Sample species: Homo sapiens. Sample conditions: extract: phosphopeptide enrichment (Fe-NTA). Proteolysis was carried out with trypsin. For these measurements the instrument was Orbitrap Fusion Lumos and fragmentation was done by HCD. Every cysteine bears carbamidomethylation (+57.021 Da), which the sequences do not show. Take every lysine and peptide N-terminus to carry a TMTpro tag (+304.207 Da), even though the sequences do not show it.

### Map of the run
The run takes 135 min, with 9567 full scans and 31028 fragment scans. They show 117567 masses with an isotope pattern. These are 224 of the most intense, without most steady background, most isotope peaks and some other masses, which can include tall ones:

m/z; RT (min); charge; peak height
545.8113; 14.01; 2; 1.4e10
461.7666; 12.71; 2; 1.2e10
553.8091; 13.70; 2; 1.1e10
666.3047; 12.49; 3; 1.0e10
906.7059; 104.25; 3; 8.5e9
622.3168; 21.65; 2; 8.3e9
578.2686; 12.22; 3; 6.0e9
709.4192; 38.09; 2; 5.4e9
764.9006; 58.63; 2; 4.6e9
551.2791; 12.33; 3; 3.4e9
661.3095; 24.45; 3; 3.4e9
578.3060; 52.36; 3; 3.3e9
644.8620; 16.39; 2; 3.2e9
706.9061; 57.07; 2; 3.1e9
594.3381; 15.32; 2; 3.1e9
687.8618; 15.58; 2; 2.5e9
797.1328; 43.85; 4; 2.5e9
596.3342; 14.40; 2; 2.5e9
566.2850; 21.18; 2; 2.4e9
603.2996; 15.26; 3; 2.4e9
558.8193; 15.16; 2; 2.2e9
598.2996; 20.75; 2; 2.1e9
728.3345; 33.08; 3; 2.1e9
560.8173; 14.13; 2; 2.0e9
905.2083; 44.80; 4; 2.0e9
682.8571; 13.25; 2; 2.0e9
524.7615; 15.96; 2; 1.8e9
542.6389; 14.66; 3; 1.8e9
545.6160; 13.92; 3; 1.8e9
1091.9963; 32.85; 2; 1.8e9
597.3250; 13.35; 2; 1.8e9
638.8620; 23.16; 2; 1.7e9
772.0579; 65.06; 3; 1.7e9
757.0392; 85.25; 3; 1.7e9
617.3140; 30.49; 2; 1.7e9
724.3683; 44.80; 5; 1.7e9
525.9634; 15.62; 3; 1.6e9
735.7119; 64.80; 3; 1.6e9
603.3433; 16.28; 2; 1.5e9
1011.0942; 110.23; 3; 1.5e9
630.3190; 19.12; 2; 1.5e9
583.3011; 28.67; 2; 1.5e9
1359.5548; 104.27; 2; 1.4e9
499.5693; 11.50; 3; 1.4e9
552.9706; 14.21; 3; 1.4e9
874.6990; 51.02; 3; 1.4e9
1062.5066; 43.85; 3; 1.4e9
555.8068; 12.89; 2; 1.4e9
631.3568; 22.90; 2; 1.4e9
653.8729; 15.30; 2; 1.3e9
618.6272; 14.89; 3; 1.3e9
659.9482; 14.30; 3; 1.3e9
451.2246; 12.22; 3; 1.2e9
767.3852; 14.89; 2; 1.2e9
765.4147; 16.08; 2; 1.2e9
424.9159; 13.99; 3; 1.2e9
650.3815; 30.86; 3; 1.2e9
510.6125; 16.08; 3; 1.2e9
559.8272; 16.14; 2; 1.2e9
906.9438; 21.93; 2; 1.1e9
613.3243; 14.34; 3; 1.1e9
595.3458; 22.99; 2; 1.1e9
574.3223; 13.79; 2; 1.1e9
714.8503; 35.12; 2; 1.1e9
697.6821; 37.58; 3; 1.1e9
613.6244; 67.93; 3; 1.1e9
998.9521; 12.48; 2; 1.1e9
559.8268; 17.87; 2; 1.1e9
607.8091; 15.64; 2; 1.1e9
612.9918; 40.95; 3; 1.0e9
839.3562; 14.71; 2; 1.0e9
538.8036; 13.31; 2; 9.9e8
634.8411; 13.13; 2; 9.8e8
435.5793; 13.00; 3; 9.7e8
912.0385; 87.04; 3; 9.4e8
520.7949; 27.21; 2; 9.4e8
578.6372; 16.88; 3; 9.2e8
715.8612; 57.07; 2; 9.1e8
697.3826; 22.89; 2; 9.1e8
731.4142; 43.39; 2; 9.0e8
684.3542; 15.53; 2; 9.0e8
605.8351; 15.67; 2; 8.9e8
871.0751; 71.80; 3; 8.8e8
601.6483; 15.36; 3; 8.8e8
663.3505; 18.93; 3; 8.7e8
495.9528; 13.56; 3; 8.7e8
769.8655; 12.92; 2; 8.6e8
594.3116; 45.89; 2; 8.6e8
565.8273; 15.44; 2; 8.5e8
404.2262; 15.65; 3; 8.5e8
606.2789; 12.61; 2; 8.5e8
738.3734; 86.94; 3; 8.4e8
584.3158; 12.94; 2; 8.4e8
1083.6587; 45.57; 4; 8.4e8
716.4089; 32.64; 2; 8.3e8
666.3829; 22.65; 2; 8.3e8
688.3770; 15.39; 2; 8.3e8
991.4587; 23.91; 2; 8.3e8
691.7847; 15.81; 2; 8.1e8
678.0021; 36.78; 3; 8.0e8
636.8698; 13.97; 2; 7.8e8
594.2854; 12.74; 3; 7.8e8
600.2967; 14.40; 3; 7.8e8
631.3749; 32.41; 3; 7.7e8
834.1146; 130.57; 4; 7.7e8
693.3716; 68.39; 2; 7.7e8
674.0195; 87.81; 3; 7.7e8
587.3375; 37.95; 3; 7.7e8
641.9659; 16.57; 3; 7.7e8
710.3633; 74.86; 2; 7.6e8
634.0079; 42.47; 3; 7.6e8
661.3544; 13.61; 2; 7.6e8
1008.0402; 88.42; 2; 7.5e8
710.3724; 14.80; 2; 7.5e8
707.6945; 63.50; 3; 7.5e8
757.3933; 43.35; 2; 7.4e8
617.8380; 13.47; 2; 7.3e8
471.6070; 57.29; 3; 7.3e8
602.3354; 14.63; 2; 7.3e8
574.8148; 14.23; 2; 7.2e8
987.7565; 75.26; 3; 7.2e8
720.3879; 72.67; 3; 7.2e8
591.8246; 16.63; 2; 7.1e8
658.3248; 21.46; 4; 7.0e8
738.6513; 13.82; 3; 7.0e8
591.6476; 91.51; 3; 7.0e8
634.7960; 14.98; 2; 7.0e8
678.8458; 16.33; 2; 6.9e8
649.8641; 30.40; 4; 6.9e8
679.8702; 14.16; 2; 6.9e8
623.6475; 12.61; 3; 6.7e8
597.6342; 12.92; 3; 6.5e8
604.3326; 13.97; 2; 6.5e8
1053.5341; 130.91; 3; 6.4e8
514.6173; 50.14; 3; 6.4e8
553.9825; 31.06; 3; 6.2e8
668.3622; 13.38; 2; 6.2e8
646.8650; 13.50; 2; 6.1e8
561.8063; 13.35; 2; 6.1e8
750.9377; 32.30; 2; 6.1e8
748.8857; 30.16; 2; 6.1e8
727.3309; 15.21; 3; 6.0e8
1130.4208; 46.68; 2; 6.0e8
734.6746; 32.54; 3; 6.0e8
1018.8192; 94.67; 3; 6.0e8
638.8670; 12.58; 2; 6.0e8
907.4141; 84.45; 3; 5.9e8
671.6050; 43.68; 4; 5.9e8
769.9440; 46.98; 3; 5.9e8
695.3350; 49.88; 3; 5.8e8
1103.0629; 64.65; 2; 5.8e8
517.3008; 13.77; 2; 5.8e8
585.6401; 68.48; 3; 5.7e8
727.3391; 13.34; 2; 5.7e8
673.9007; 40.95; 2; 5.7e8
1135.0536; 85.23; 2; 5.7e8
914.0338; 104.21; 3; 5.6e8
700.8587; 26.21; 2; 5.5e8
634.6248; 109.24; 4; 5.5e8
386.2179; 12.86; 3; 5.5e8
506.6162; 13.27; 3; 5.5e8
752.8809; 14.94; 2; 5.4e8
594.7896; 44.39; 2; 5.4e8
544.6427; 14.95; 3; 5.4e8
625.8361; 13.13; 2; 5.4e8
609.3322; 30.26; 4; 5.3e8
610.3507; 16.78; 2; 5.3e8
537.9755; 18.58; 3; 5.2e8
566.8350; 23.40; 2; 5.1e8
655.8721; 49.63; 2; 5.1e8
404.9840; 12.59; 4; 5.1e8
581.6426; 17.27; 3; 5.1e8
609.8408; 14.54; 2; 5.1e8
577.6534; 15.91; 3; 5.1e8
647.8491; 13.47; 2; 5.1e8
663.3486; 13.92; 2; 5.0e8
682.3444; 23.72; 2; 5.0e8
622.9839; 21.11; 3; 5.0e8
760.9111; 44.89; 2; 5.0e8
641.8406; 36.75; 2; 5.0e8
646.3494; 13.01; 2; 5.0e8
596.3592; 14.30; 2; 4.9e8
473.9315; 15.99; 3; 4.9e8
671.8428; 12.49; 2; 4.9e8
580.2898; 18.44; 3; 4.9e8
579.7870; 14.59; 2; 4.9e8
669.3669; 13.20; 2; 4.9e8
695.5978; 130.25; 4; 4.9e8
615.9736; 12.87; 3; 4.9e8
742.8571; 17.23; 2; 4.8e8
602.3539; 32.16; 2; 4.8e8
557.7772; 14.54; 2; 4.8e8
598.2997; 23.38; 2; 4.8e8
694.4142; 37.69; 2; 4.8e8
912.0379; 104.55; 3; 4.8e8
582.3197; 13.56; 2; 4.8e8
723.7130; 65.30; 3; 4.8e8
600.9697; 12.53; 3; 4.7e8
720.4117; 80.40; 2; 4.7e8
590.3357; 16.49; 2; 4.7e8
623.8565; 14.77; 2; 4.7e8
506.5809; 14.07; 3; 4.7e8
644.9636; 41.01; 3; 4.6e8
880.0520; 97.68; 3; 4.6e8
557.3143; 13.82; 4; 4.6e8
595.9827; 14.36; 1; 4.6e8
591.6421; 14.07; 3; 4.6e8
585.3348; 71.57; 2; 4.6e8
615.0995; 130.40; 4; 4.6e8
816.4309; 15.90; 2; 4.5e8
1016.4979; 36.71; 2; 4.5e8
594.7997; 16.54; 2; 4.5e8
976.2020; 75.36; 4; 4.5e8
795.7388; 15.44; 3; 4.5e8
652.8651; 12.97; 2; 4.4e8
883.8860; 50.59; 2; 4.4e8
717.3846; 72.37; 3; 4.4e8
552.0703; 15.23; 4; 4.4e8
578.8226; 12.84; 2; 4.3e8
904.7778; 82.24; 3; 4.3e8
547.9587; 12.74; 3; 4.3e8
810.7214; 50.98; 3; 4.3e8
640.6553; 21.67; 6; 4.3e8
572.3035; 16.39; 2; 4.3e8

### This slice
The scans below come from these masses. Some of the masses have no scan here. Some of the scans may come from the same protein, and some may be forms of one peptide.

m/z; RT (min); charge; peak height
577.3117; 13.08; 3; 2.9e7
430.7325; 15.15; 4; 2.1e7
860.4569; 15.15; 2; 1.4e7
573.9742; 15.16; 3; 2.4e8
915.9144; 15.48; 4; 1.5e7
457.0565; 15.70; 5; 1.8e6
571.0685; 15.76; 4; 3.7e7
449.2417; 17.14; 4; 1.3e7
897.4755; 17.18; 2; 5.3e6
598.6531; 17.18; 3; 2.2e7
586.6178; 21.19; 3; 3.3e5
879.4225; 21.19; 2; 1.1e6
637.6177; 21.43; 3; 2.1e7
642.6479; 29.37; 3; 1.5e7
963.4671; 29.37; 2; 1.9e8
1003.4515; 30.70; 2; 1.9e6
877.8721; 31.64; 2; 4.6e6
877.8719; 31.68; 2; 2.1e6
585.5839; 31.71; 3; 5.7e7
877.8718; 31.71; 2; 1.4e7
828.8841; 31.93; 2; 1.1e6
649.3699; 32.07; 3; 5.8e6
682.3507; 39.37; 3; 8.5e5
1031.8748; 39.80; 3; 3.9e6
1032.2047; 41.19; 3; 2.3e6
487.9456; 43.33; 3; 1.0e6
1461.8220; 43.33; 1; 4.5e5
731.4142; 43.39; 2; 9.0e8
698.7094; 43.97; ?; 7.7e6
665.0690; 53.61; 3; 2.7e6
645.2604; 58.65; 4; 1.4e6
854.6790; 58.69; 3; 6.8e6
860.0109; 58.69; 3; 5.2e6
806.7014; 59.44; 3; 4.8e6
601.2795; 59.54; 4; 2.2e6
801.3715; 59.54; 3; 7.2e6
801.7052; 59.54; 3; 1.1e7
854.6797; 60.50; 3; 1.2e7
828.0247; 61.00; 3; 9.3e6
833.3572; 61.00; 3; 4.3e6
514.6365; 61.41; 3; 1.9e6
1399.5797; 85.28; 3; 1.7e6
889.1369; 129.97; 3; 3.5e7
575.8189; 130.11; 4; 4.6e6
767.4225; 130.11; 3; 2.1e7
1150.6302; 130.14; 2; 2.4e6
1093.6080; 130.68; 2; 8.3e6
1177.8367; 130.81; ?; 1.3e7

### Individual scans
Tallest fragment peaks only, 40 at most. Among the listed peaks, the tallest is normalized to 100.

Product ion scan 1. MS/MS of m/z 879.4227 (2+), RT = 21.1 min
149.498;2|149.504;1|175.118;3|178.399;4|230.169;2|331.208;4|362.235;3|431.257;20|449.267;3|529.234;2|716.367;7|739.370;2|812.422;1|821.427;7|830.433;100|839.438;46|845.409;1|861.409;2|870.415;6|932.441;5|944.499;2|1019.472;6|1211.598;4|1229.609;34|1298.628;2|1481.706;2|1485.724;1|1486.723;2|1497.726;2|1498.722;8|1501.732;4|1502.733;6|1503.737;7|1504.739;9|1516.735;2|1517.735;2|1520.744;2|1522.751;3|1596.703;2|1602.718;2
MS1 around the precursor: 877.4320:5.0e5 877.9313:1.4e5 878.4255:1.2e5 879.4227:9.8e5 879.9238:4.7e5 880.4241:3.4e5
Hits:
  GS[Phospho]PLSSEGAAGEGVR (99%)
From: CapZ-interacting protein (RCSD1, Q6JBY9)
Annotated peaks: 175.118 y1, 331.208 y3, 362.235 b1, 431.257 b2-H3PO4, 529.234 b2, 716.367 y8, 739.370 b4, 830.433 prec-H3PO4 2+, 845.409 y9, 870.415 prec-H2O 2+, 932.441 y10, 944.499 b7-H3PO4, 1019.472 y11, 1211.598 y13-H2O, 1229.609 y13, 1298.628 y14-H3PO4

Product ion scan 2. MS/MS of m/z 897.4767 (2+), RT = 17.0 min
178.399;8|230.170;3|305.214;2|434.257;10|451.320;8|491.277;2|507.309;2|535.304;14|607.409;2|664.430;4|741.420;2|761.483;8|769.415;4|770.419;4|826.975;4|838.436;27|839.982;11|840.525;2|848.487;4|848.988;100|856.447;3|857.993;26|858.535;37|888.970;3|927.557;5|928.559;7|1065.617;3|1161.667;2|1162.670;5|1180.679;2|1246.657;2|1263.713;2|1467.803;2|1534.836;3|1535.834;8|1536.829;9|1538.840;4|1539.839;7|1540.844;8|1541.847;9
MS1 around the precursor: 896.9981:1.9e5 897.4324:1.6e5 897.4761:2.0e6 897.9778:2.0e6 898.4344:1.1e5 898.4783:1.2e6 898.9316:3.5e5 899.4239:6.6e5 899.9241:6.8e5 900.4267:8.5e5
Hits:
  ETPHS[Phospho]PPGGVK (99%)
From: CapZ-interacting protein (RCSD1, Q6JBY9)
Annotated peaks: 305.214 tag ion, 434.257 b1, 451.320 y1, 507.309 a2, 535.304 b2, 607.409 y3, 664.430 y4, 741.420 a4, 761.483 y5, 769.415 b4, 838.436 b5-H3PO4, 848.487 prec-H3PO4 2+, 858.535 y6, 888.970 prec-NH3 2+, 927.557 y7-H3PO4, 1161.667 y9-H3PO4

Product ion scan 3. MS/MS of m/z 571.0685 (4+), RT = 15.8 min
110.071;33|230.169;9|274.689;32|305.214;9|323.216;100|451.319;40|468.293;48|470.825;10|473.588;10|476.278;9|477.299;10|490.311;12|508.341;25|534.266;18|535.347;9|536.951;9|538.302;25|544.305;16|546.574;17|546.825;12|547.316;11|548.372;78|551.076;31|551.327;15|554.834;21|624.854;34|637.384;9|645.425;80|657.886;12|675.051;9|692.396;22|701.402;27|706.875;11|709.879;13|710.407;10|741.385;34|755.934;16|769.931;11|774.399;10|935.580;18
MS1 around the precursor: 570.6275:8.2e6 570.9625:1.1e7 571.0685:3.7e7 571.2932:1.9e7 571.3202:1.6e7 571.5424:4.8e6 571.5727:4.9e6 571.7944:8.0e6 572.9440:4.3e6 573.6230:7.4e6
Hits:
  EKS[Phospho]PPNASHPPK (99%)
From: CapZ-interacting protein (RCSD1, Q6JBY9)
Annotated peaks: 110.071 imm H, 274.689 y2 2+, 305.214 tag ion, 323.216 y3 2+, 451.319 y1, 468.293 b3-H3PO4 2+, 546.574 prec-H3PO4 4+, 546.825 prec-H3PO4 4+ isotope, 548.372 y2, 624.854 y9 2+, 645.425 y3, 657.886 b7-H3PO4 2+, 701.402 b8-H3PO4 2+, 706.875 b7 2+, 741.385 b8-H2O 2+, 769.931 b9-H3PO4 2+, 935.580 b3-H3PO4

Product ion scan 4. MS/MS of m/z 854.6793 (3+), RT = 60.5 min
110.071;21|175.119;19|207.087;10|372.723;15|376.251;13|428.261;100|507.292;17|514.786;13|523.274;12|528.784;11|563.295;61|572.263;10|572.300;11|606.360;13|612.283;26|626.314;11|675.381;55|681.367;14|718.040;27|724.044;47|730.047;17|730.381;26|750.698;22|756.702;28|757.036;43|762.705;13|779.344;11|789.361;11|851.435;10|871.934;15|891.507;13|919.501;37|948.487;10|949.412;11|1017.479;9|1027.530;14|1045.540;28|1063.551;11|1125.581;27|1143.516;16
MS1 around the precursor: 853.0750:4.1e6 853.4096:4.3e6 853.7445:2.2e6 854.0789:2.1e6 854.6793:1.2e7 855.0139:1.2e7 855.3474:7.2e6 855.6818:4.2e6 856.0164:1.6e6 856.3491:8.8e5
Hits:
  AMVS[Phospho]PFHS[Phospho]PPST[Phospho]PSS[Phospho]PGVR (65%)
  AMVS[Phospho]PFHS[Phospho]PPS[Phospho]TPSS[Phospho]PGVR (20%)
  AMVS[Phospho]PFHS[Phospho]PPST[Phospho]PS[Phospho]SPGVR (5%)
From: CapZ-interacting protein (RCSD1, Q6JBY9)
Annotated peaks for the leading candidate: 110.071 imm H, 175.119 y1, 376.251 b1, 428.261 y4, 507.292 b2, 528.784 b7-H3PO4 2+, 572.263 y11-H3PO4 2+, 606.360 b3, 612.283 b8-H3PO4 2+, 675.381 b4-H3PO4, 681.367 y7-H3PO4, 779.344 y7, 919.501 b6-H3PO4, 949.412 y9-H3PO4, 1017.479 b6, 1143.516 y11-H3PO4

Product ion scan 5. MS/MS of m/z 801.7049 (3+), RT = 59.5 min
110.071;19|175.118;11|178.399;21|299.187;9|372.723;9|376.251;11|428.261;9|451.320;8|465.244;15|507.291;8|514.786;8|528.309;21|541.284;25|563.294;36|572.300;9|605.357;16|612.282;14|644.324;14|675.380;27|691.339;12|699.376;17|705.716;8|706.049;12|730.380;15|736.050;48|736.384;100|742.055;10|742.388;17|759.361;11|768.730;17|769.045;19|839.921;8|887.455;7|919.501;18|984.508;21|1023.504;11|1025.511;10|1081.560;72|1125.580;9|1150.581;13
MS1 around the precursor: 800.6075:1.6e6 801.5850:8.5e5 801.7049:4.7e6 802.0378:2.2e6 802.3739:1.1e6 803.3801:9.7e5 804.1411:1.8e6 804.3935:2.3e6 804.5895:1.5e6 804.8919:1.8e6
Hits:
  AMVS[Phospho]PFHS[Phospho]PPSTPSSPGVR via the M+1 peak (99%)
From: CapZ-interacting protein (RCSD1, Q6JBY9)
Annotated peaks: 110.071 imm H, 175.118 y1, 376.251 b1, 428.261 y4, 507.291 b2, 541.284 y11 2+, 612.282 b8-H3PO4 2+, 644.324 y13-H3PO4 2+, 675.380 b4-H3PO4, 699.376 y7, 887.455 y9, 919.501 b6-H3PO4, 984.508 y10, 1081.560 y11, 1150.581 y12-H3PO4

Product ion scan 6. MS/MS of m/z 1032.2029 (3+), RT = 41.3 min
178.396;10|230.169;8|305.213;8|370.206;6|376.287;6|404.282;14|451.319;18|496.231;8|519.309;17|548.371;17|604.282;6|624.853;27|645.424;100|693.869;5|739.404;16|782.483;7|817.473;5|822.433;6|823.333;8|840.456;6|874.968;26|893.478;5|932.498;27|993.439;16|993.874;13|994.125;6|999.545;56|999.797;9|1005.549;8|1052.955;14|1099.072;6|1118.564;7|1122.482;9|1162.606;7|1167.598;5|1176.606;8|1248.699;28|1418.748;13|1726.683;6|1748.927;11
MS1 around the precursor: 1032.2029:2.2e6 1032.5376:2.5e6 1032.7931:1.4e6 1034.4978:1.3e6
Compared with scan 3, the neutral mass is about 813.34 Da heavier. Recurring here: scan 3's y1, y2, y3 and y9 2+.
Hits:
  VDLGQN[Deamidated]GEEKS[Phospho]PPNASHPPK (90%)
From: CapZ-interacting protein (RCSD1, Q6JBY9)
Annotated peaks: 305.213 tag ion, 376.287 a1, 404.282 b1, 451.319 y1, 519.309 b2, 548.371 y2, 604.282 int. PPNASH, 624.853 y9 2+, 645.424 y3, 782.483 y4, 817.473 b5, 840.456 b10 2+, 874.968 b11-H3PO4 2+, 932.498 b6, 999.545 prec-H3PO4 3+, 1118.564 b8, 1176.606 b17-H3PO4 2+, 1248.699 y9, 1748.927 b11-H3PO4

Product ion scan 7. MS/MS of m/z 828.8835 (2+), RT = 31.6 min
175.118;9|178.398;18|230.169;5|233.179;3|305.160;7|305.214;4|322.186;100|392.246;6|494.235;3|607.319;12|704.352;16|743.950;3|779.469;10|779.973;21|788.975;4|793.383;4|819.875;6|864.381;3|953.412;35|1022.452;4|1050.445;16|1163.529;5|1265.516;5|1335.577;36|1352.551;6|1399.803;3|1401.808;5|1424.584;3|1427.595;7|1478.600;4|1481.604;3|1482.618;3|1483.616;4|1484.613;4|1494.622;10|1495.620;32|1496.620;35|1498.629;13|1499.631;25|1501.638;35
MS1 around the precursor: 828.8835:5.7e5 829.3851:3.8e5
Hits:
  SQS[Dehydrated]DCGELGDFR (90%)
From: CapZ-interacting protein (RCSD1, Q6JBY9)
Annotated peaks: 175.118 y1, 305.160 y2-NH3, 305.214 tag ion, 322.186 y2, 392.246 b1, 494.235 y4, 607.319 y5, 704.352 b4, 793.383 y7, 819.875 prec-H2O 2+, 864.381 b5, 953.412 y8, 1022.452 a7, 1050.445 b7, 1163.529 b8, 1265.516 y11, 1335.577 b10

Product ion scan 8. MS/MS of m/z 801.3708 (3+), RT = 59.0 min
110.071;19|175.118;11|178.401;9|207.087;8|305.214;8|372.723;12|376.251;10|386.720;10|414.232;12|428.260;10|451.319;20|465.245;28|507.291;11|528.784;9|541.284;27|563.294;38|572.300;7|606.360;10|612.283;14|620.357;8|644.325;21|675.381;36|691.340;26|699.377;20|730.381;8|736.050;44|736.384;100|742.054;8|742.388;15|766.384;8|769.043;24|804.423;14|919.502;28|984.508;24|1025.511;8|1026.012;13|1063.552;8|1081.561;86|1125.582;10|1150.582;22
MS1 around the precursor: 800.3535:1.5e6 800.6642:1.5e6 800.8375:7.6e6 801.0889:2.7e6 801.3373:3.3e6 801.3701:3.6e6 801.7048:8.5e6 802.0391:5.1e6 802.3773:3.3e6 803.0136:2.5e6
Hits:
  AMVS[Phospho]PFHS[Phospho]PPSTPSSPGVR (99%)
From: CapZ-interacting protein (RCSD1, Q6JBY9)
Annotated peaks: 110.071 imm H, 175.118 y1, 305.214 tag ion, 376.251 b1, 428.260 y4, 507.291 b2, 528.784 b7-H3PO4 2+, 541.284 y11 2+, 606.360 b3, 612.283 b8-H3PO4 2+, 644.325 y13-H3PO4 2+, 675.381 b4-H3PO4, 699.377 y7, 766.384 y15-H3PO4 2+, 919.502 b6-H3PO4, 984.508 y10, 1063.552 y11-H2O, 1081.561 y11, 1150.582 y12-H3PO4

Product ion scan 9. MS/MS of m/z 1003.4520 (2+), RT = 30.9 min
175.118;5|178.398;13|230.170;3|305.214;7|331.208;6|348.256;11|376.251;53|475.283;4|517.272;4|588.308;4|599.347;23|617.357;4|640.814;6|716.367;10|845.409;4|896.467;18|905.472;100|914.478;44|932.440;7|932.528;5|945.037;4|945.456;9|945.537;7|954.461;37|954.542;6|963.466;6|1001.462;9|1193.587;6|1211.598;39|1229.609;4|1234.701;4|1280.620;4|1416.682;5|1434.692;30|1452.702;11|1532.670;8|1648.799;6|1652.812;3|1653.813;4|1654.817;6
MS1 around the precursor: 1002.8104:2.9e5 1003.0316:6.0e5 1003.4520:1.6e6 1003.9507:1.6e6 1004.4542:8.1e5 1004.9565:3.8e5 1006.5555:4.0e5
Compared with scan 1, the neutral mass is about 248.06 Da heavier. The peaks in common include that scan's y1, y3, y8, y9 and y10.
Hits:
  APGS[Phospho]PLS[Phospho]SEGAAGEGVR (95%)
From: CapZ-interacting protein (RCSD1, Q6JBY9)
Annotated peaks: 175.118 y1, 305.214 tag ion, 331.208 y3, 348.256 a1, 376.251 b1, 517.272 y5, 588.308 y6, 599.347 b4-H3PO4, 716.367 y8, 845.409 y9, 932.440 y10, 954.461 prec-H3PO4 2+, 1001.462 y11-H3PO4, 1211.598 y13-H3PO4, 1532.670 y16-H3PO4

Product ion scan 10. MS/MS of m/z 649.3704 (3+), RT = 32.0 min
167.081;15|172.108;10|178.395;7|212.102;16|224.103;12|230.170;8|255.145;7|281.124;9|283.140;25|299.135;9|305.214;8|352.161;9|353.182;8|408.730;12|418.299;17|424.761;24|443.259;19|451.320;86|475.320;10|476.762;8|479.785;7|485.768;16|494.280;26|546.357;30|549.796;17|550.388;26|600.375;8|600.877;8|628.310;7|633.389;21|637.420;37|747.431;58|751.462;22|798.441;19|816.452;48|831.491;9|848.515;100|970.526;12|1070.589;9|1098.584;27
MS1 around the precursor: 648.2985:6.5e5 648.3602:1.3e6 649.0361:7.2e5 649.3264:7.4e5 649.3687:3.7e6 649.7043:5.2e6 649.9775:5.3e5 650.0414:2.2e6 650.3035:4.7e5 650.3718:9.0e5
Hits:
  LGASNS[Dehydrated]PGQPNSVK (90%)
From: RNA-binding protein 25 (RBM25, P49756)
Annotated peaks: 167.081 int. S[Dehydrated]P, 212.102 int. PN, 224.103 int. S[Dehydrated]PG, 281.124 int. NS[Dehydrated]P, 283.140 int. PGQ, 299.135 int. PNS, 305.214 tag ion, 352.161 int. S[Dehydrated]PGQ, 418.299 b1, 424.761 y5 2+, 451.320 y1, 475.320 b2, 479.785 y6-H2O 2+, 546.357 b3, 550.388 y2, 633.389 b4, 637.420 y3, 747.431 b5, 751.462 y4, 798.441 b6-H2O, 816.452 b6, 831.491 y5-NH3, 848.515 y5, 970.526 b8, 1070.589 a9, 1098.584 b9

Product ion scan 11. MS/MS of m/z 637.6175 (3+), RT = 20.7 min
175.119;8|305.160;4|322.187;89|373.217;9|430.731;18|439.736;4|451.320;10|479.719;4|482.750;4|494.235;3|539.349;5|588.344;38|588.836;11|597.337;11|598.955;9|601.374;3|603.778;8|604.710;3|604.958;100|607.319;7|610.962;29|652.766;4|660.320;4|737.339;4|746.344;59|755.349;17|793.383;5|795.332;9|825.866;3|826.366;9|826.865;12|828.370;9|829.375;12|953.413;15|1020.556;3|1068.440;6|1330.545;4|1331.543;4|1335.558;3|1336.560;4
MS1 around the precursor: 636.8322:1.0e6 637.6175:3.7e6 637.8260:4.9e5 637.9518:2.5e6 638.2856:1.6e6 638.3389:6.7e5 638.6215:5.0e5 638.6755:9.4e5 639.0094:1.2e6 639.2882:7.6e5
Relative to scan 7, the neutral mass is about 254.08 Da heavier. The peaks in common include scan 7's y1, y2, y4, y5, y7 and y8.
Hits:
  RSQS[Phospho]DCGELGDFR (80%)
  RS[Phospho]QSDCGELGDFR (20%)
From: CapZ-interacting protein (RCSD1, Q6JBY9)
Annotated peaks for the leading candidate: 175.119 y1, 305.160 y2-NH3, 322.187 y2, 373.217 b4-H3PO4 2+, 430.731 b5-H3PO4 2+, 479.719 b5 2+, 494.235 y4, 603.778 b8-H3PO4 2+, 604.958 prec-H3PO4 3+, 607.319 y5, 652.766 b8 2+, 660.320 b9-H3PO4 2+, 746.344 b11-H3PO4 2+, 793.383 y7, 795.332 b11 2+, 953.413 y8, 1068.440 y9

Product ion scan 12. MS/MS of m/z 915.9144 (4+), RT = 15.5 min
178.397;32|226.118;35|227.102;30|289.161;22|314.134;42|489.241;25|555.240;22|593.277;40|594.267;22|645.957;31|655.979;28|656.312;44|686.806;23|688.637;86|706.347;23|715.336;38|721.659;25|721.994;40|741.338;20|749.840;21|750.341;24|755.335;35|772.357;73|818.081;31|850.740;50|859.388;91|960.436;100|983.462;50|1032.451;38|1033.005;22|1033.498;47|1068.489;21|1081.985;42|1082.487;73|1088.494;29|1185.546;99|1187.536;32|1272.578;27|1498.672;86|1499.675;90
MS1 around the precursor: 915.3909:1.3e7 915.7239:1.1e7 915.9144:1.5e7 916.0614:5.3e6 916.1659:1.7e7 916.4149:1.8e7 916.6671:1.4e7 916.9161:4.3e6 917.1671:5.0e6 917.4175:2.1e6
Hits:
  RSS[Phospho]EEVDGQHPAQEEVPESPQTSGPEAENR (50%)
  RS[Phospho]SEEVDGQHPAQEEVPESPQTSGPEAENR (40%)
From: CapZ-interacting protein (RCSD1, Q6JBY9)
Annotated peaks for the leading candidate: 226.118 int. PQ, 227.102 int. PE, 289.161 y2, 314.134 int. PES, 489.241 y4, 555.240 int. PAQEE, 593.277 y11 2+, 594.267 b7 2+, 686.806 b9 2+, 688.637 b15 3+, 706.347 b10-H3PO4 2+, 721.659 b16 3+, 721.994 b16 3+ isotope, 749.840 y14 2+, 750.341 y14 2+ isotope, 755.335 b10 2+, 772.357 y7, 859.388 y8, 960.436 y9, 983.462 b15-H3PO4 2+, 1032.451 b15 2+, 1033.005 b16-H3PO4 2+, 1033.498 b16-H3PO4 2+ isotope, 1081.985 b16 2+, 1082.487 b16 2+ isotope, 1088.494 y10, 1185.546 y11, 1272.578 y12, 1498.672 y14, 1499.675 y14 isotope

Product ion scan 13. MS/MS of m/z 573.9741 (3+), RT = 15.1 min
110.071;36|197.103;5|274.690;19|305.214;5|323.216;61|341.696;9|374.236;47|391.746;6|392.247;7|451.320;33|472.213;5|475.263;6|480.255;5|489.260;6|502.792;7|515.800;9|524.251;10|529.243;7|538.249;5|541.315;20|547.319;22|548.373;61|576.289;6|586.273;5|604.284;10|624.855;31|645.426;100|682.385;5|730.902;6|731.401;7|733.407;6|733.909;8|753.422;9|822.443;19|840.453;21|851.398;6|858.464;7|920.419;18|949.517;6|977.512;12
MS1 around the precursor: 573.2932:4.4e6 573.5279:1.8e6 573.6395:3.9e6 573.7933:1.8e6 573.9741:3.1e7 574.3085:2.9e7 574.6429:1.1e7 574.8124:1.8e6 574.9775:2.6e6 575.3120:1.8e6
Compared with scan 3, the neutral mass is about 561.34 Da lighter. Recurring here: that scan's y1, y2, y2 2+, y3, y3 2+ and y9 2+.
Hits:
  S[Phospho]PPNASHPPK (99%)
From: CapZ-interacting protein (RCSD1, Q6JBY9)
Annotated peaks: 110.071 imm H, 274.690 y2 2+, 305.214 tag ion, 323.216 y3 2+, 391.746 y4 2+, 451.320 y1, 472.213 b1, 489.260 b7-H3PO4 2+, 529.243 b7-H2O 2+, 538.249 b7 2+, 541.315 prec-H3PO4 3+, 548.373 y2, 604.284 int. PPNASH, 624.855 y9 2+, 645.426 y3, 682.385 b4-H3PO4, 753.422 b5-H3PO4, 840.453 b6-H3PO4, 851.398 b5, 920.419 b6-H2O, 977.512 b7-H3PO4

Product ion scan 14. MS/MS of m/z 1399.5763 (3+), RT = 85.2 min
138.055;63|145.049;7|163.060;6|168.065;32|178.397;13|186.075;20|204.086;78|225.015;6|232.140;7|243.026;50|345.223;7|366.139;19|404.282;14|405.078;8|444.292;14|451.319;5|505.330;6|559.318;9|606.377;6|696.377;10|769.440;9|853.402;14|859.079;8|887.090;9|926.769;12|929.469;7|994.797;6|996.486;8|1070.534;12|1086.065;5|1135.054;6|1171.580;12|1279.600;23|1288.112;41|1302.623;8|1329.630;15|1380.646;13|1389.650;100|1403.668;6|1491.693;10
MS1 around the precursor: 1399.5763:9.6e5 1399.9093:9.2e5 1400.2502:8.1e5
Hits: unknown

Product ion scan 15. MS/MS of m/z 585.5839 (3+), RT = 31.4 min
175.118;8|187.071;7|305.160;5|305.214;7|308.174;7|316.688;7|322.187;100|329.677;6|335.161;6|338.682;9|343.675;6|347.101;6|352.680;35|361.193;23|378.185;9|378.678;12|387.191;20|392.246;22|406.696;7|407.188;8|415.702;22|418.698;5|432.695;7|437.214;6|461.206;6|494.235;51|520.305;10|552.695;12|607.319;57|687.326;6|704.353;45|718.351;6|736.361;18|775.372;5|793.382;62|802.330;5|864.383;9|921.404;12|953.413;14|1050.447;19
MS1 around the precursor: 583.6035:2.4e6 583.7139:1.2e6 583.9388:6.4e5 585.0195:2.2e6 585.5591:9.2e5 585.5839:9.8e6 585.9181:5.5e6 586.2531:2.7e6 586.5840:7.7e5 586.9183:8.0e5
Compared with scan 7, the neutral mass is about 97.98 Da heavier. Shared peaks include that scan's b1, y1, y2, y4, y5, y7 and y8. Moved by the same mass: scan 7's b4 to 802.330.
Hits:
  SQS[Phospho]DCGELGDFR (99%)
From: CapZ-interacting protein (RCSD1, Q6JBY9)
Annotated peaks: 175.118 y1, 187.071 int. GE, 305.160 y2-NH3, 305.214 tag ion, 322.187 y2, 347.101 int. CGE, 392.246 b1, 437.214 y3, 494.235 y4, 520.305 b2, 607.319 y5, 704.353 b4-H3PO4, 718.351 y6-H2O, 736.361 y6, 775.372 y7-H2O, 793.382 y7, 802.330 b4, 864.383 b5-H3PO4, 921.404 b6-H3PO4, 953.413 y8, 1050.447 b7-H3PO4

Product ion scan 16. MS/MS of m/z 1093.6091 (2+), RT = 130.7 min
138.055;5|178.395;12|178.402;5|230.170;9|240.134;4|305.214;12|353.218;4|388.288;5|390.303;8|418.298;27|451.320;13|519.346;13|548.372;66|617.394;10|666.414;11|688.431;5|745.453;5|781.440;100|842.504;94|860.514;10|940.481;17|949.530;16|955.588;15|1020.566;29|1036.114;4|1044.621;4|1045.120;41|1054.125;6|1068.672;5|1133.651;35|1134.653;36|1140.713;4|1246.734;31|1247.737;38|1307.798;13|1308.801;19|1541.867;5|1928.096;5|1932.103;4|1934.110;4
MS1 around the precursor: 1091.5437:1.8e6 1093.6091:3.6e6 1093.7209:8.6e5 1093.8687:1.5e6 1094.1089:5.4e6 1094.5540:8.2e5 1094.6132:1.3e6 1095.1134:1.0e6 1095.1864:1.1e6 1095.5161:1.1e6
Hits:
  LTFDPAALLPGAS[Phospho]PK (99%)
From: CapZ-interacting protein (RCSD1, Q6JBY9)
Annotated peaks: 240.134 int. PAA, 305.214 tag ion, 353.218 int. PAAL, 390.303 a1, 418.298 b1, 451.320 y1, 519.346 b2, 548.372 y2, 617.394 y3-H3PO4, 666.414 b3, 688.431 y4-H3PO4, 745.453 y5-H3PO4, 781.440 b4, 842.504 y6-H3PO4, 940.481 y6, 949.530 b6, 955.588 y7-H3PO4, 1020.566 b7, 1044.621 prec-H3PO4 2+, 1068.672 y8-H3PO4, 1133.651 b8, 1134.653 b8 isotope, 1246.734 b9, 1247.737 b9 isotope, 1307.798 y11-H3PO4, 1308.801 y11-H3PO4 isotope

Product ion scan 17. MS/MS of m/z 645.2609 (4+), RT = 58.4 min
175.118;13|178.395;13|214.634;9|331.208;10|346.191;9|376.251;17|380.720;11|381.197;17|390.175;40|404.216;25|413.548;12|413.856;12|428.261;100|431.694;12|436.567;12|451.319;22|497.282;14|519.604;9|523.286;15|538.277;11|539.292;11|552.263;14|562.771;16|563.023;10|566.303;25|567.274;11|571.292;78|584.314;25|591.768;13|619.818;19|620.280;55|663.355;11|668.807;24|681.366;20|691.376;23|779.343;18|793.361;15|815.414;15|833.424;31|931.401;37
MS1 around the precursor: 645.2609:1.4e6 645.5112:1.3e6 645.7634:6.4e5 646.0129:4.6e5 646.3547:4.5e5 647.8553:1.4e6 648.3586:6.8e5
Against scan 8, the neutral mass is about 175.92 Da heavier. Recurring here: that scan's b1, y1 and y4.
Hits:
  AM[Oxidation]VS[Phospho]PFHS[Phospho]PPST[Phospho]PSS[Phospho]PGVR (90%)
  AM[Oxidation]VS[Phospho]PFHS[Phospho]PPS[Phospho]TPSS[Phospho]PGVR (5%)
From: CapZ-interacting protein (RCSD1, Q6JBY9)
Annotated peaks for the leading candidate: 175.118 y1, 214.634 y4 2+, 331.208 y3, 376.251 b1, 390.175 y7 2+, 428.261 y4, 431.694 y8-H3PO4 2+, 497.282 y5-H3PO4, 523.286 b2, 584.314 y6-H3PO4, 620.280 b8-H3PO4 2+, 668.807 b9-H3PO4 2+, 681.366 y7-H3PO4, 691.376 b4-H3PO4, 779.343 y7

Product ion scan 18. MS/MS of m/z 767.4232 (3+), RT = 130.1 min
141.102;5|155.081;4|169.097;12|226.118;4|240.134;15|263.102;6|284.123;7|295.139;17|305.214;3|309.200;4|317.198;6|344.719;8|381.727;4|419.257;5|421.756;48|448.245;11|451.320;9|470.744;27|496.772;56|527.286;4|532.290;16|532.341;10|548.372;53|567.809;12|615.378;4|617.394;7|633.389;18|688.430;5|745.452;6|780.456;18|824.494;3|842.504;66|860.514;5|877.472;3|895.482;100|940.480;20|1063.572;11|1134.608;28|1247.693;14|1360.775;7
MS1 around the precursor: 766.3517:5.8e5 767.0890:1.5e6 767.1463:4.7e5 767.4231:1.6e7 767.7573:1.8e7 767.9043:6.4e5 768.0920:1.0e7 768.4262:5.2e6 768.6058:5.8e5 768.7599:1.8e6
Compared with scan 16, the neutral mass is about 114.04 Da heavier. Shared peaks include scan 16's y1, y2 and y6. Shifted by that mass: that scan's b1 to 532.341 (b2 here), b2 to 633.389 (b3 here), b3 to 780.456 (b4 here), b4 to 895.482 (b5 here), b6 to 1063.572 (b7 here).
Hits:
  NLTFDPAALLPGAS[Phospho]PK (99%)
From: CapZ-interacting protein (RCSD1, Q6JBY9)
Annotated peaks: 141.102 int. PA-CO, 155.081 int. PG, 169.097 int. PA, 226.118 int. PGA, 240.134 int. PAA, 263.102 int. FD, 284.123 int. DPA, 305.214 tag ion, 309.200 y3-H3PO4 2+, 344.719 y4-H3PO4 2+, 419.257 b1, 421.756 y6-H3PO4 2+, 451.320 y1, 470.744 y6 2+, 527.286 y7 2+, 532.341 b2, 548.372 y2, 615.378 b3-H2O, 617.394 y3-H3PO4, 633.389 b3, 688.430 y4-H3PO4, 745.452 y5-H3PO4, 780.456 b4, 842.504 y6-H3PO4, 877.472 b5-H2O, 895.482 b5, 940.480 y6, 1063.572 b7, 1134.608 b8, 1247.693 b9, 1360.775 b10

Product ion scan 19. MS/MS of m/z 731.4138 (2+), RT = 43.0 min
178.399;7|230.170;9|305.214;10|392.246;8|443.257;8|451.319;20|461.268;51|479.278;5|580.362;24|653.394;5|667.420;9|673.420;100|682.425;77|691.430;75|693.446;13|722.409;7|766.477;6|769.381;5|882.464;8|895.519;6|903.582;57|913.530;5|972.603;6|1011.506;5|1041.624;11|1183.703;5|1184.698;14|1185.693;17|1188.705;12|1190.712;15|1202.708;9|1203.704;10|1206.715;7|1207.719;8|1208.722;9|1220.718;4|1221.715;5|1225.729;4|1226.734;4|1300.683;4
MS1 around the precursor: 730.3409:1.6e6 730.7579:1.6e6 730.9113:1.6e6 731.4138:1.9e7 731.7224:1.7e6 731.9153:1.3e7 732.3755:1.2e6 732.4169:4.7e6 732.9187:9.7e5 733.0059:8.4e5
Hits:
  SS[Phospho]PLIEK (99%)
From: CapZ-interacting protein (RCSD1, Q6JBY9) (or a close relative)
Annotated peaks: 305.214 tag ion, 392.246 b1, 451.319 y1, 461.268 b2-H3PO4, 580.362 y2, 682.425 prec-H3PO4 2+, 693.446 y3, 722.409 prec-H2O 2+, 769.381 b4, 882.464 b5, 903.582 y5, 913.530 b6-H3PO4, 972.603 y6-H3PO4, 1011.506 b6

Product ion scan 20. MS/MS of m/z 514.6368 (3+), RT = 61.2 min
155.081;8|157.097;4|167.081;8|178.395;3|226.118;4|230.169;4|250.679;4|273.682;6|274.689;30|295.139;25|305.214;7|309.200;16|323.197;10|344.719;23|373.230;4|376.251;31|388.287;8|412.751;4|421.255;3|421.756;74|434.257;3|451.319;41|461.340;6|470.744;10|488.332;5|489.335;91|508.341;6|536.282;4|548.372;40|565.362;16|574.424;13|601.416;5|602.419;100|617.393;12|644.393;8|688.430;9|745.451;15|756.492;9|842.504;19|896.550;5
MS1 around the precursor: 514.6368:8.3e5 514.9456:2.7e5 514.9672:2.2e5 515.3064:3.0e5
Relative to scan 16, the neutral mass is about 644.32 Da lighter. Recurring here: that scan's y1 and y2. Shifted by that mass: that scan's b7 to 376.251 (b1 here), b8 to 489.335 (b2 here), b9 to 602.419 (b3 here).
Hits:
  ALLPGAS[Phospho]PK (99%)
From: CapZ-interacting protein (RCSD1, Q6JBY9)
Annotated peaks: 155.081 int. PG, 226.118 int. PGA, 274.689 y2 2+, 305.214 tag ion, 309.200 y3-H3PO4 2+, 344.719 y4-H3PO4 2+, 373.230 y5-H3PO4 2+, 376.251 b1, 421.756 y6-H3PO4 2+, 451.319 y1, 461.340 a2, 470.744 y6 2+, 489.335 b2, 548.372 y2, 574.424 a3, 602.419 b3, 617.393 y3-H3PO4, 688.430 y4-H3PO4, 745.451 y5-H3PO4, 756.492 b5, 842.504 y6-H3PO4, 896.550 b7-H3PO4

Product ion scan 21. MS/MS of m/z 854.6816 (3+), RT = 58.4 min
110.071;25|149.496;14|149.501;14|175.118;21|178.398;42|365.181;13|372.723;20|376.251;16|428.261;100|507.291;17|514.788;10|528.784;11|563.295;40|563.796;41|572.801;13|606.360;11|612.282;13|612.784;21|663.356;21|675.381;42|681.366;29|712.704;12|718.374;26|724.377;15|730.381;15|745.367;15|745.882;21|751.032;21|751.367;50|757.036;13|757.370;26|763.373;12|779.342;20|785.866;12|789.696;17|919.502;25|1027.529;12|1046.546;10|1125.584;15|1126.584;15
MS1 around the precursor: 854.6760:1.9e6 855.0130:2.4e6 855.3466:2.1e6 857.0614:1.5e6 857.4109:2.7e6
Against scan 8, this peptide measures about 159.93 Da heavier. Shared peaks include that scan's b1, b2, b3, y1 and y4.
Hits:
  AMVS[Phospho]PFHS[Phospho]PPST[Phospho]PSS[Phospho]PGVR (65%)
  AMVS[Phospho]PFHS[Phospho]PPS[Phospho]TPSS[Phospho]PGVR (20%)
  AMVS[Phospho]PFHS[Phospho]PPST[Phospho]PS[Phospho]SPGVR (5%)
From: CapZ-interacting protein (RCSD1, Q6JBY9)
Annotated peaks for the leading candidate: 110.071 imm H, 175.118 y1, 376.251 b1, 428.261 y4, 507.291 b2, 528.784 b7-H3PO4 2+, 606.360 b3, 612.282 b8-H3PO4 2+, 675.381 b4-H3PO4, 681.366 y7-H3PO4, 779.342 y7, 919.502 b6-H3PO4

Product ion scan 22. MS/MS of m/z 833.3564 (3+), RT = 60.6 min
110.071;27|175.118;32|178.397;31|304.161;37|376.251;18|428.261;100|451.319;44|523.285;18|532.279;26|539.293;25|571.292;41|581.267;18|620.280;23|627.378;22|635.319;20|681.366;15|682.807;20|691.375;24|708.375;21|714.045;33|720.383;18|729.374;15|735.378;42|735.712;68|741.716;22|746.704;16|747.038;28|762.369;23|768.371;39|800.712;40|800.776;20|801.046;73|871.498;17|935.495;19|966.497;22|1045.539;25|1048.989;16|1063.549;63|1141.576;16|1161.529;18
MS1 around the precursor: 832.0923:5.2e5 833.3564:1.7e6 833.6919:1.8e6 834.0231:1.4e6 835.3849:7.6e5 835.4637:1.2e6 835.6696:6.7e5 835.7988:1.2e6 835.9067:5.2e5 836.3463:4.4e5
Against scan 17, this peptide measures about 79.97 Da lighter. Recurring here: scan 17's b1, b2, y1 and y4.
Hits:
  AM[Oxidation]VS[Phospho]PFHS[Phospho]PPSTPSS[Phospho]PGVR (80%)
  AM[Oxidation]VS[Phospho]PFHS[Phospho]PPSTPS[Phospho]SPGVR (15%)
From: CapZ-interacting protein (RCSD1, Q6JBY9)
Annotated peaks for the leading candidate: 110.071 imm H, 175.118 y1, 376.251 b1, 428.261 y4, 523.285 b2, 532.279 y11-H3PO4 2+, 581.267 y11 2+, 620.280 b8-H3PO4 2+, 681.366 y7-H3PO4, 691.375 b4-H3PO4, 935.495 b6-H3PO4, 966.497 y10-H3PO4, 1063.549 y11-H3PO4, 1161.529 y11

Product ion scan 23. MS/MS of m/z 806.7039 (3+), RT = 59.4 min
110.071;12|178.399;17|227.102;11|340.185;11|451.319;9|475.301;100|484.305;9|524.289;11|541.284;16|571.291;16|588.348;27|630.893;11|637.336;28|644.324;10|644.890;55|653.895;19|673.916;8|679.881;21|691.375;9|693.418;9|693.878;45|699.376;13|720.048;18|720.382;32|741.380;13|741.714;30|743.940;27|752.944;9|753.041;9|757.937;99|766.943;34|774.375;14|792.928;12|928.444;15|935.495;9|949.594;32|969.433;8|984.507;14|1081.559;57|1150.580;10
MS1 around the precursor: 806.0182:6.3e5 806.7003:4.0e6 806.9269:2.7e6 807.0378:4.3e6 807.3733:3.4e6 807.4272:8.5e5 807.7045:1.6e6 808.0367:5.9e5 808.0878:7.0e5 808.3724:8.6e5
Against scan 8, the neutral mass is about 16.00 Da heavier. Shared peaks include that scan's y7, y10, y11 and y11 2+.
Hits:
  AM[Oxidation]VS[Phospho]PFHS[Phospho]PPSTPSSPGVR (90%)
From: CapZ-interacting protein (RCSD1, Q6JBY9)
Annotated peaks: 110.071 imm H, 541.284 y11 2+, 644.324 y13-H3PO4 2+, 691.375 b4-H3PO4, 699.376 y7, 935.495 b6-H3PO4, 984.507 y10, 1081.559 y11, 1150.580 y12-H3PO4

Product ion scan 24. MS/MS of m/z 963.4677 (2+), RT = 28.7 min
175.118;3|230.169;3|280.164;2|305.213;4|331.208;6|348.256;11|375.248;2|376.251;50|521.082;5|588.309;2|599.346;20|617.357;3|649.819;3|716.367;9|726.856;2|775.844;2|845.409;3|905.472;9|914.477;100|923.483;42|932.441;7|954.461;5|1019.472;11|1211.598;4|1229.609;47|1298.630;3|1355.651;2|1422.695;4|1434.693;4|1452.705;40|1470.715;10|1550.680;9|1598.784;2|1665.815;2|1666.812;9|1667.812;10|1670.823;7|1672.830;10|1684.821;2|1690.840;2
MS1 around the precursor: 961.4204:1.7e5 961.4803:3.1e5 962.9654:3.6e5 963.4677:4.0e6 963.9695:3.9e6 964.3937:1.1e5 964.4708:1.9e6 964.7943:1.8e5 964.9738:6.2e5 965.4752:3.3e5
Compared with scan 9, this peptide measures about 79.97 Da lighter. Recurring here: that scan's b1, y1, y3, y6, y8, y9 and y10.
Hits:
  APGS[Phospho]PLSSEGAAGEGVR (98%)
From: CapZ-interacting protein (RCSD1, Q6JBY9)
Annotated peaks: 175.118 y1, 305.213 tag ion, 331.208 y3, 348.256 a1, 376.251 b1, 588.309 y6, 599.346 b4-H3PO4, 649.819 y14-H3PO4 2+, 716.367 y8, 726.856 y16-H3PO4 2+, 775.844 y16 2+, 845.409 y9, 914.477 prec-H3PO4 2+, 932.441 y10, 954.461 prec-H2O 2+, 1019.472 y11, 1211.598 y13-H2O, 1229.609 y13, 1298.630 y14-H3PO4, 1355.651 y15-H3PO4, 1452.705 y16-H3PO4, 1550.680 y16

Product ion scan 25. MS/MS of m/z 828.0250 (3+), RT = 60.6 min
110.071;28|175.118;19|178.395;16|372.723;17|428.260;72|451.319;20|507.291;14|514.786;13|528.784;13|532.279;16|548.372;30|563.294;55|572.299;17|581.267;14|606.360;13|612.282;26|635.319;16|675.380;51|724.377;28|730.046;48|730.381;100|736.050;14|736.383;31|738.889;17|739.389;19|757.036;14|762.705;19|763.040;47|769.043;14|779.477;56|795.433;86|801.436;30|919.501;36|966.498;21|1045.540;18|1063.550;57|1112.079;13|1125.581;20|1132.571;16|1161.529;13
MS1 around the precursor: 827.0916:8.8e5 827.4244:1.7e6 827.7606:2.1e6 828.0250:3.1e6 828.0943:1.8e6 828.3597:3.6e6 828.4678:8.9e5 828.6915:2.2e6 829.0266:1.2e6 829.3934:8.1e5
Relative to scan 8, the neutral mass is about 79.96 Da heavier. Shared peaks include that scan's b2, b3, y1 and y4. Shifted by that mass, divided by the ion's charge: that scan's y11 to 1161.529, y11 2+ to 581.267.
Hits:
  AMVS[Phospho]PFHS[Phospho]PPSTPSS[Phospho]PGVR (60%)
  AMVS[Phospho]PFHS[Phospho]PPSTPS[Phospho]SPGVR (15%)
  AMVS[Phospho]PFHS[Phospho]PPST[Phospho]PSSPGVR (15%)
  AMVS[Phospho]PFHS[Phospho]PPS[Phospho]TPSSPGVR (5%)
From: CapZ-interacting protein (RCSD1, Q6JBY9)
Annotated peaks for the leading candidate: 110.071 imm H, 175.118 y1, 428.260 y4, 507.291 b2, 528.784 b7-H3PO4 2+, 532.279 y11-H3PO4 2+, 581.267 y11 2+, 606.360 b3, 612.282 b8-H3PO4 2+, 675.380 b4-H3PO4, 919.501 b6-H3PO4, 966.498 y10-H3PO4, 1063.550 y11-H3PO4, 1161.529 y11

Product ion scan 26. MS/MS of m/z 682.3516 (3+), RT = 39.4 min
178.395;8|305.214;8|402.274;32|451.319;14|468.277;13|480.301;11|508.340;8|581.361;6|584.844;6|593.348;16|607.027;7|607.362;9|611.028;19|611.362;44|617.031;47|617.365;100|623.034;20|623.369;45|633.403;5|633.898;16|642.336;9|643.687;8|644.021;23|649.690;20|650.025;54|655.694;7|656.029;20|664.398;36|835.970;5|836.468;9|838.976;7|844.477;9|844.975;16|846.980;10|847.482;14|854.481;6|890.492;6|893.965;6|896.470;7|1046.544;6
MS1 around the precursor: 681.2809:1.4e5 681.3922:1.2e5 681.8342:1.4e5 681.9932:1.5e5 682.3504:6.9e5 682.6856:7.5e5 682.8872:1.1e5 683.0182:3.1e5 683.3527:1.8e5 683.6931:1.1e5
Hits:
  YIT[Phospho]PESS[Phospho]PVRK (75%)
  YIT[Phospho]PES[Phospho]SPVRK (20%)
From: TBC1 domain family member 16 (TBC1D16, Q8TBP0)
Annotated peaks for the leading candidate: 305.214 tag ion, 402.274 y4 2+, 451.319 y1, 468.277 b1, 480.301 y6-H3PO4 2+, 581.361 b2, 593.348 y8-H3PO4 2+, 642.336 y8 2+, 649.690 prec-H3PO4 3+, 664.398 b3-H3PO4, 890.492 b5-H3PO4

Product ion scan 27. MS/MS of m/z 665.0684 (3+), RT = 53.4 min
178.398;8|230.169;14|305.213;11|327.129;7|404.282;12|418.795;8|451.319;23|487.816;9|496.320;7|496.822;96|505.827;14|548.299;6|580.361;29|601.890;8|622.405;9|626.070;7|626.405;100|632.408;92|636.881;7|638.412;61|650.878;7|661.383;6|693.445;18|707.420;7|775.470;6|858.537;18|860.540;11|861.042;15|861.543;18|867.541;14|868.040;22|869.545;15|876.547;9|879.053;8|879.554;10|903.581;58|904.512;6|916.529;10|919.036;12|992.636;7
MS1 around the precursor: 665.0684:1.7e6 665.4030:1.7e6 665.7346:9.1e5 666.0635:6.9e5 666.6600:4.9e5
Relative to scan 19, this peptide measures about 531.37 Da heavier. Shared peaks include scan 19's y1, y2, y3 and y5.
Hits:
  VKSS[Phospho]PLIEK (85%)
  VKS[Phospho]SPLIEK (10%)
From: CapZ-interacting protein (RCSD1, Q6JBY9)
Annotated peaks for the leading candidate: 305.213 tag ion, 404.282 b1, 418.795 b2 2+, 451.319 y1, 496.822 b4-H3PO4 2+, 580.361 y2, 601.890 b6-H3PO4 2+, 632.408 prec-H3PO4 3+, 650.878 b6 2+, 693.445 y3, 707.420 b7 2+, 903.581 y5, 992.636 b4-H3PO4

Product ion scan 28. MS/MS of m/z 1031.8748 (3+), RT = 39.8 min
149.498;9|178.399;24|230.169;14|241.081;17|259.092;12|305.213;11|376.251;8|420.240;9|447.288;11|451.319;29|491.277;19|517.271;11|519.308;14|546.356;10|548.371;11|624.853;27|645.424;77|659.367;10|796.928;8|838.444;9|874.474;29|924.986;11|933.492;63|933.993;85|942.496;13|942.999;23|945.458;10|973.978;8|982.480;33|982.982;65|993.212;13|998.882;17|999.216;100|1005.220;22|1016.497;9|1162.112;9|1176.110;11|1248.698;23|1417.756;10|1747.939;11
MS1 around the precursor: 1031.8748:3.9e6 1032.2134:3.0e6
Against scan 6, the neutral mass is about 0.98 Da lighter. The peaks in common include that scan's b2, y1, y2, y3, y9 and y9 2+.
Hits:
  VDLGQNGEEKS[Phospho]PPNASHPPK (90%)
From: CapZ-interacting protein (RCSD1, Q6JBY9)
Annotated peaks: 305.213 tag ion, 451.319 y1, 519.308 b2, 548.371 y2, 624.853 y9 2+, 645.424 y3, 659.367 y10-H3PO4 2+, 874.474 b11-H3PO4 2+, 999.216 prec-H3PO4 3+, 1176.110 b17-H3PO4 2+, 1248.698 y9, 1747.939 b11-H3PO4

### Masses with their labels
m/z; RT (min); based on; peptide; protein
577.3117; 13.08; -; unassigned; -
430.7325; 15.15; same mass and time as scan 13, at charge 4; S[Phospho]PPNASHPPK; RCSD1
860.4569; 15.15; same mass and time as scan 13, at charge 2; S[Phospho]PPNASHPPK; RCSD1
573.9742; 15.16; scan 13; S[Phospho]PPNASHPPK; RCSD1
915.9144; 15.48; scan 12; RSS[Phospho]EEVDGQHPAQEEVPESPQTSGPEAENR (site uncertain); RCSD1
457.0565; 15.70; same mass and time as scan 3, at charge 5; EKS[Phospho]PPNASHPPK; RCSD1
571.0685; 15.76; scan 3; EKS[Phospho]PPNASHPPK; RCSD1
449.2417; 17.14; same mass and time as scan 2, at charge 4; ETPHS[Phospho]PPGGVK; RCSD1
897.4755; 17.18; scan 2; ETPHS[Phospho]PPGGVK; RCSD1
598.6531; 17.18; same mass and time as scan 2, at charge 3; ETPHS[Phospho]PPGGVK; RCSD1
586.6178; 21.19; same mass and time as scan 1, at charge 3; GS[Phospho]PLSSEGAAGEGVR; RCSD1
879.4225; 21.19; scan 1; GS[Phospho]PLSSEGAAGEGVR; RCSD1
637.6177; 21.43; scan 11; RSQS[Phospho]DCGELGDFR (site uncertain); RCSD1
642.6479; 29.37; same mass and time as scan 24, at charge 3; APGS[Phospho]PLSSEGAAGEGVR; RCSD1
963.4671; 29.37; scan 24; APGS[Phospho]PLSSEGAAGEGVR; RCSD1
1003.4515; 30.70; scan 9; APGS[Phospho]PLS[Phospho]SEGAAGEGVR; RCSD1
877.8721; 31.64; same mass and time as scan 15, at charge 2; SQS[Phospho]DCGELGDFR; RCSD1
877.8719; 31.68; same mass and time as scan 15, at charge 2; SQS[Phospho]DCGELGDFR; RCSD1
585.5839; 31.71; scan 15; SQS[Phospho]DCGELGDFR; RCSD1
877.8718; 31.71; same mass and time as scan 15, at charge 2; SQS[Phospho]DCGELGDFR; RCSD1
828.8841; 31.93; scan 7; SQS[Dehydrated]DCGELGDFR; RCSD1
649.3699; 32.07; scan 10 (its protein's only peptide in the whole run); LGASNS[Dehydrated]PGQPNSVK; RBM25 (rests on one peptide)
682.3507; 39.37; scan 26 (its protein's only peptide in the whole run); YIT[Phospho]PESS[Phospho]PVRK (site uncertain); TBC1D16 (rests on one peptide)
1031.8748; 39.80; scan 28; VDLGQNGEEKS[Phospho]PPNASHPPK; RCSD1
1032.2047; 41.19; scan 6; VDLGQN[Deamidated]GEEKS[Phospho]PPNASHPPK; RCSD1
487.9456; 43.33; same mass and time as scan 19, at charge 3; SS[Phospho]PLIEK; RCSD1 (or a close relative)
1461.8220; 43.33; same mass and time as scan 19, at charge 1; SS[Phospho]PLIEK; RCSD1 (or a close relative)
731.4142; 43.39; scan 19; SS[Phospho]PLIEK; RCSD1 (or a close relative)
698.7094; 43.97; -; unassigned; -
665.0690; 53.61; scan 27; VKSS[Phospho]PLIEK (site uncertain); RCSD1
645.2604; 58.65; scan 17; AM[Oxidation]VS[Phospho]PFHS[Phospho]PPST[Phospho]PSS[Phospho]PGVR (site uncertain); RCSD1
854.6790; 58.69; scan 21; AMVS[Phospho]PFHS[Phospho]PPST[Phospho]PSS[Phospho]PGVR (site uncertain); RCSD1
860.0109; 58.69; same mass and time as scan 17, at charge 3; AM[Oxidation]VS[Phospho]PFHS[Phospho]PPST[Phospho]PSS[Phospho]PGVR (site uncertain); RCSD1
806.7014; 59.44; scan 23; AM[Oxidation]VS[Phospho]PFHS[Phospho]PPSTPSSPGVR; RCSD1
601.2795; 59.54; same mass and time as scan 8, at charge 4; AMVS[Phospho]PFHS[Phospho]PPSTPSSPGVR; RCSD1
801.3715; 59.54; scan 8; AMVS[Phospho]PFHS[Phospho]PPSTPSSPGVR; RCSD1
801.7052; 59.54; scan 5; AMVS[Phospho]PFHS[Phospho]PPSTPSSPGVR via the M+1 peak; RCSD1
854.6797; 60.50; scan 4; AMVS[Phospho]PFHS[Phospho]PPST[Phospho]PSS[Phospho]PGVR (site uncertain); RCSD1
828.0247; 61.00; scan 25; AMVS[Phospho]PFHS[Phospho]PPSTPSS[Phospho]PGVR (site uncertain); RCSD1
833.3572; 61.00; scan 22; AM[Oxidation]VS[Phospho]PFHS[Phospho]PPSTPSS[Phospho]PGVR (site uncertain); RCSD1
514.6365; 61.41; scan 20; ALLPGAS[Phospho]PK; RCSD1
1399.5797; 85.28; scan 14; unassigned; -
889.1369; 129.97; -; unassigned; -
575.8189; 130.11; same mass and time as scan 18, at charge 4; NLTFDPAALLPGAS[Phospho]PK; RCSD1
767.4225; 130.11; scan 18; NLTFDPAALLPGAS[Phospho]PK; RCSD1
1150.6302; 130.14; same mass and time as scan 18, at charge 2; NLTFDPAALLPGAS[Phospho]PK; RCSD1
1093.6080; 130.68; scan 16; LTFDPAALLPGAS[Phospho]PK; RCSD1
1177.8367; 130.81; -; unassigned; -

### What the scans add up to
- Scans 1, 2, 3, 4, 5, 6, 7, 8, 9, 11, 12, 13, 15, 16, 17, 18, 19, 20, 21, 22, 23, 24, 25, 27 and 28: 15 peptides of CapZ-interacting protein (RCSD1, Q6JBY9). These scans cover residues 58-77, 80-88, 92-107, 113-131, 176-188, 213-229, 266-295 and 347-357 of its 416 residues. 1 of the peptides could also come from a close relative.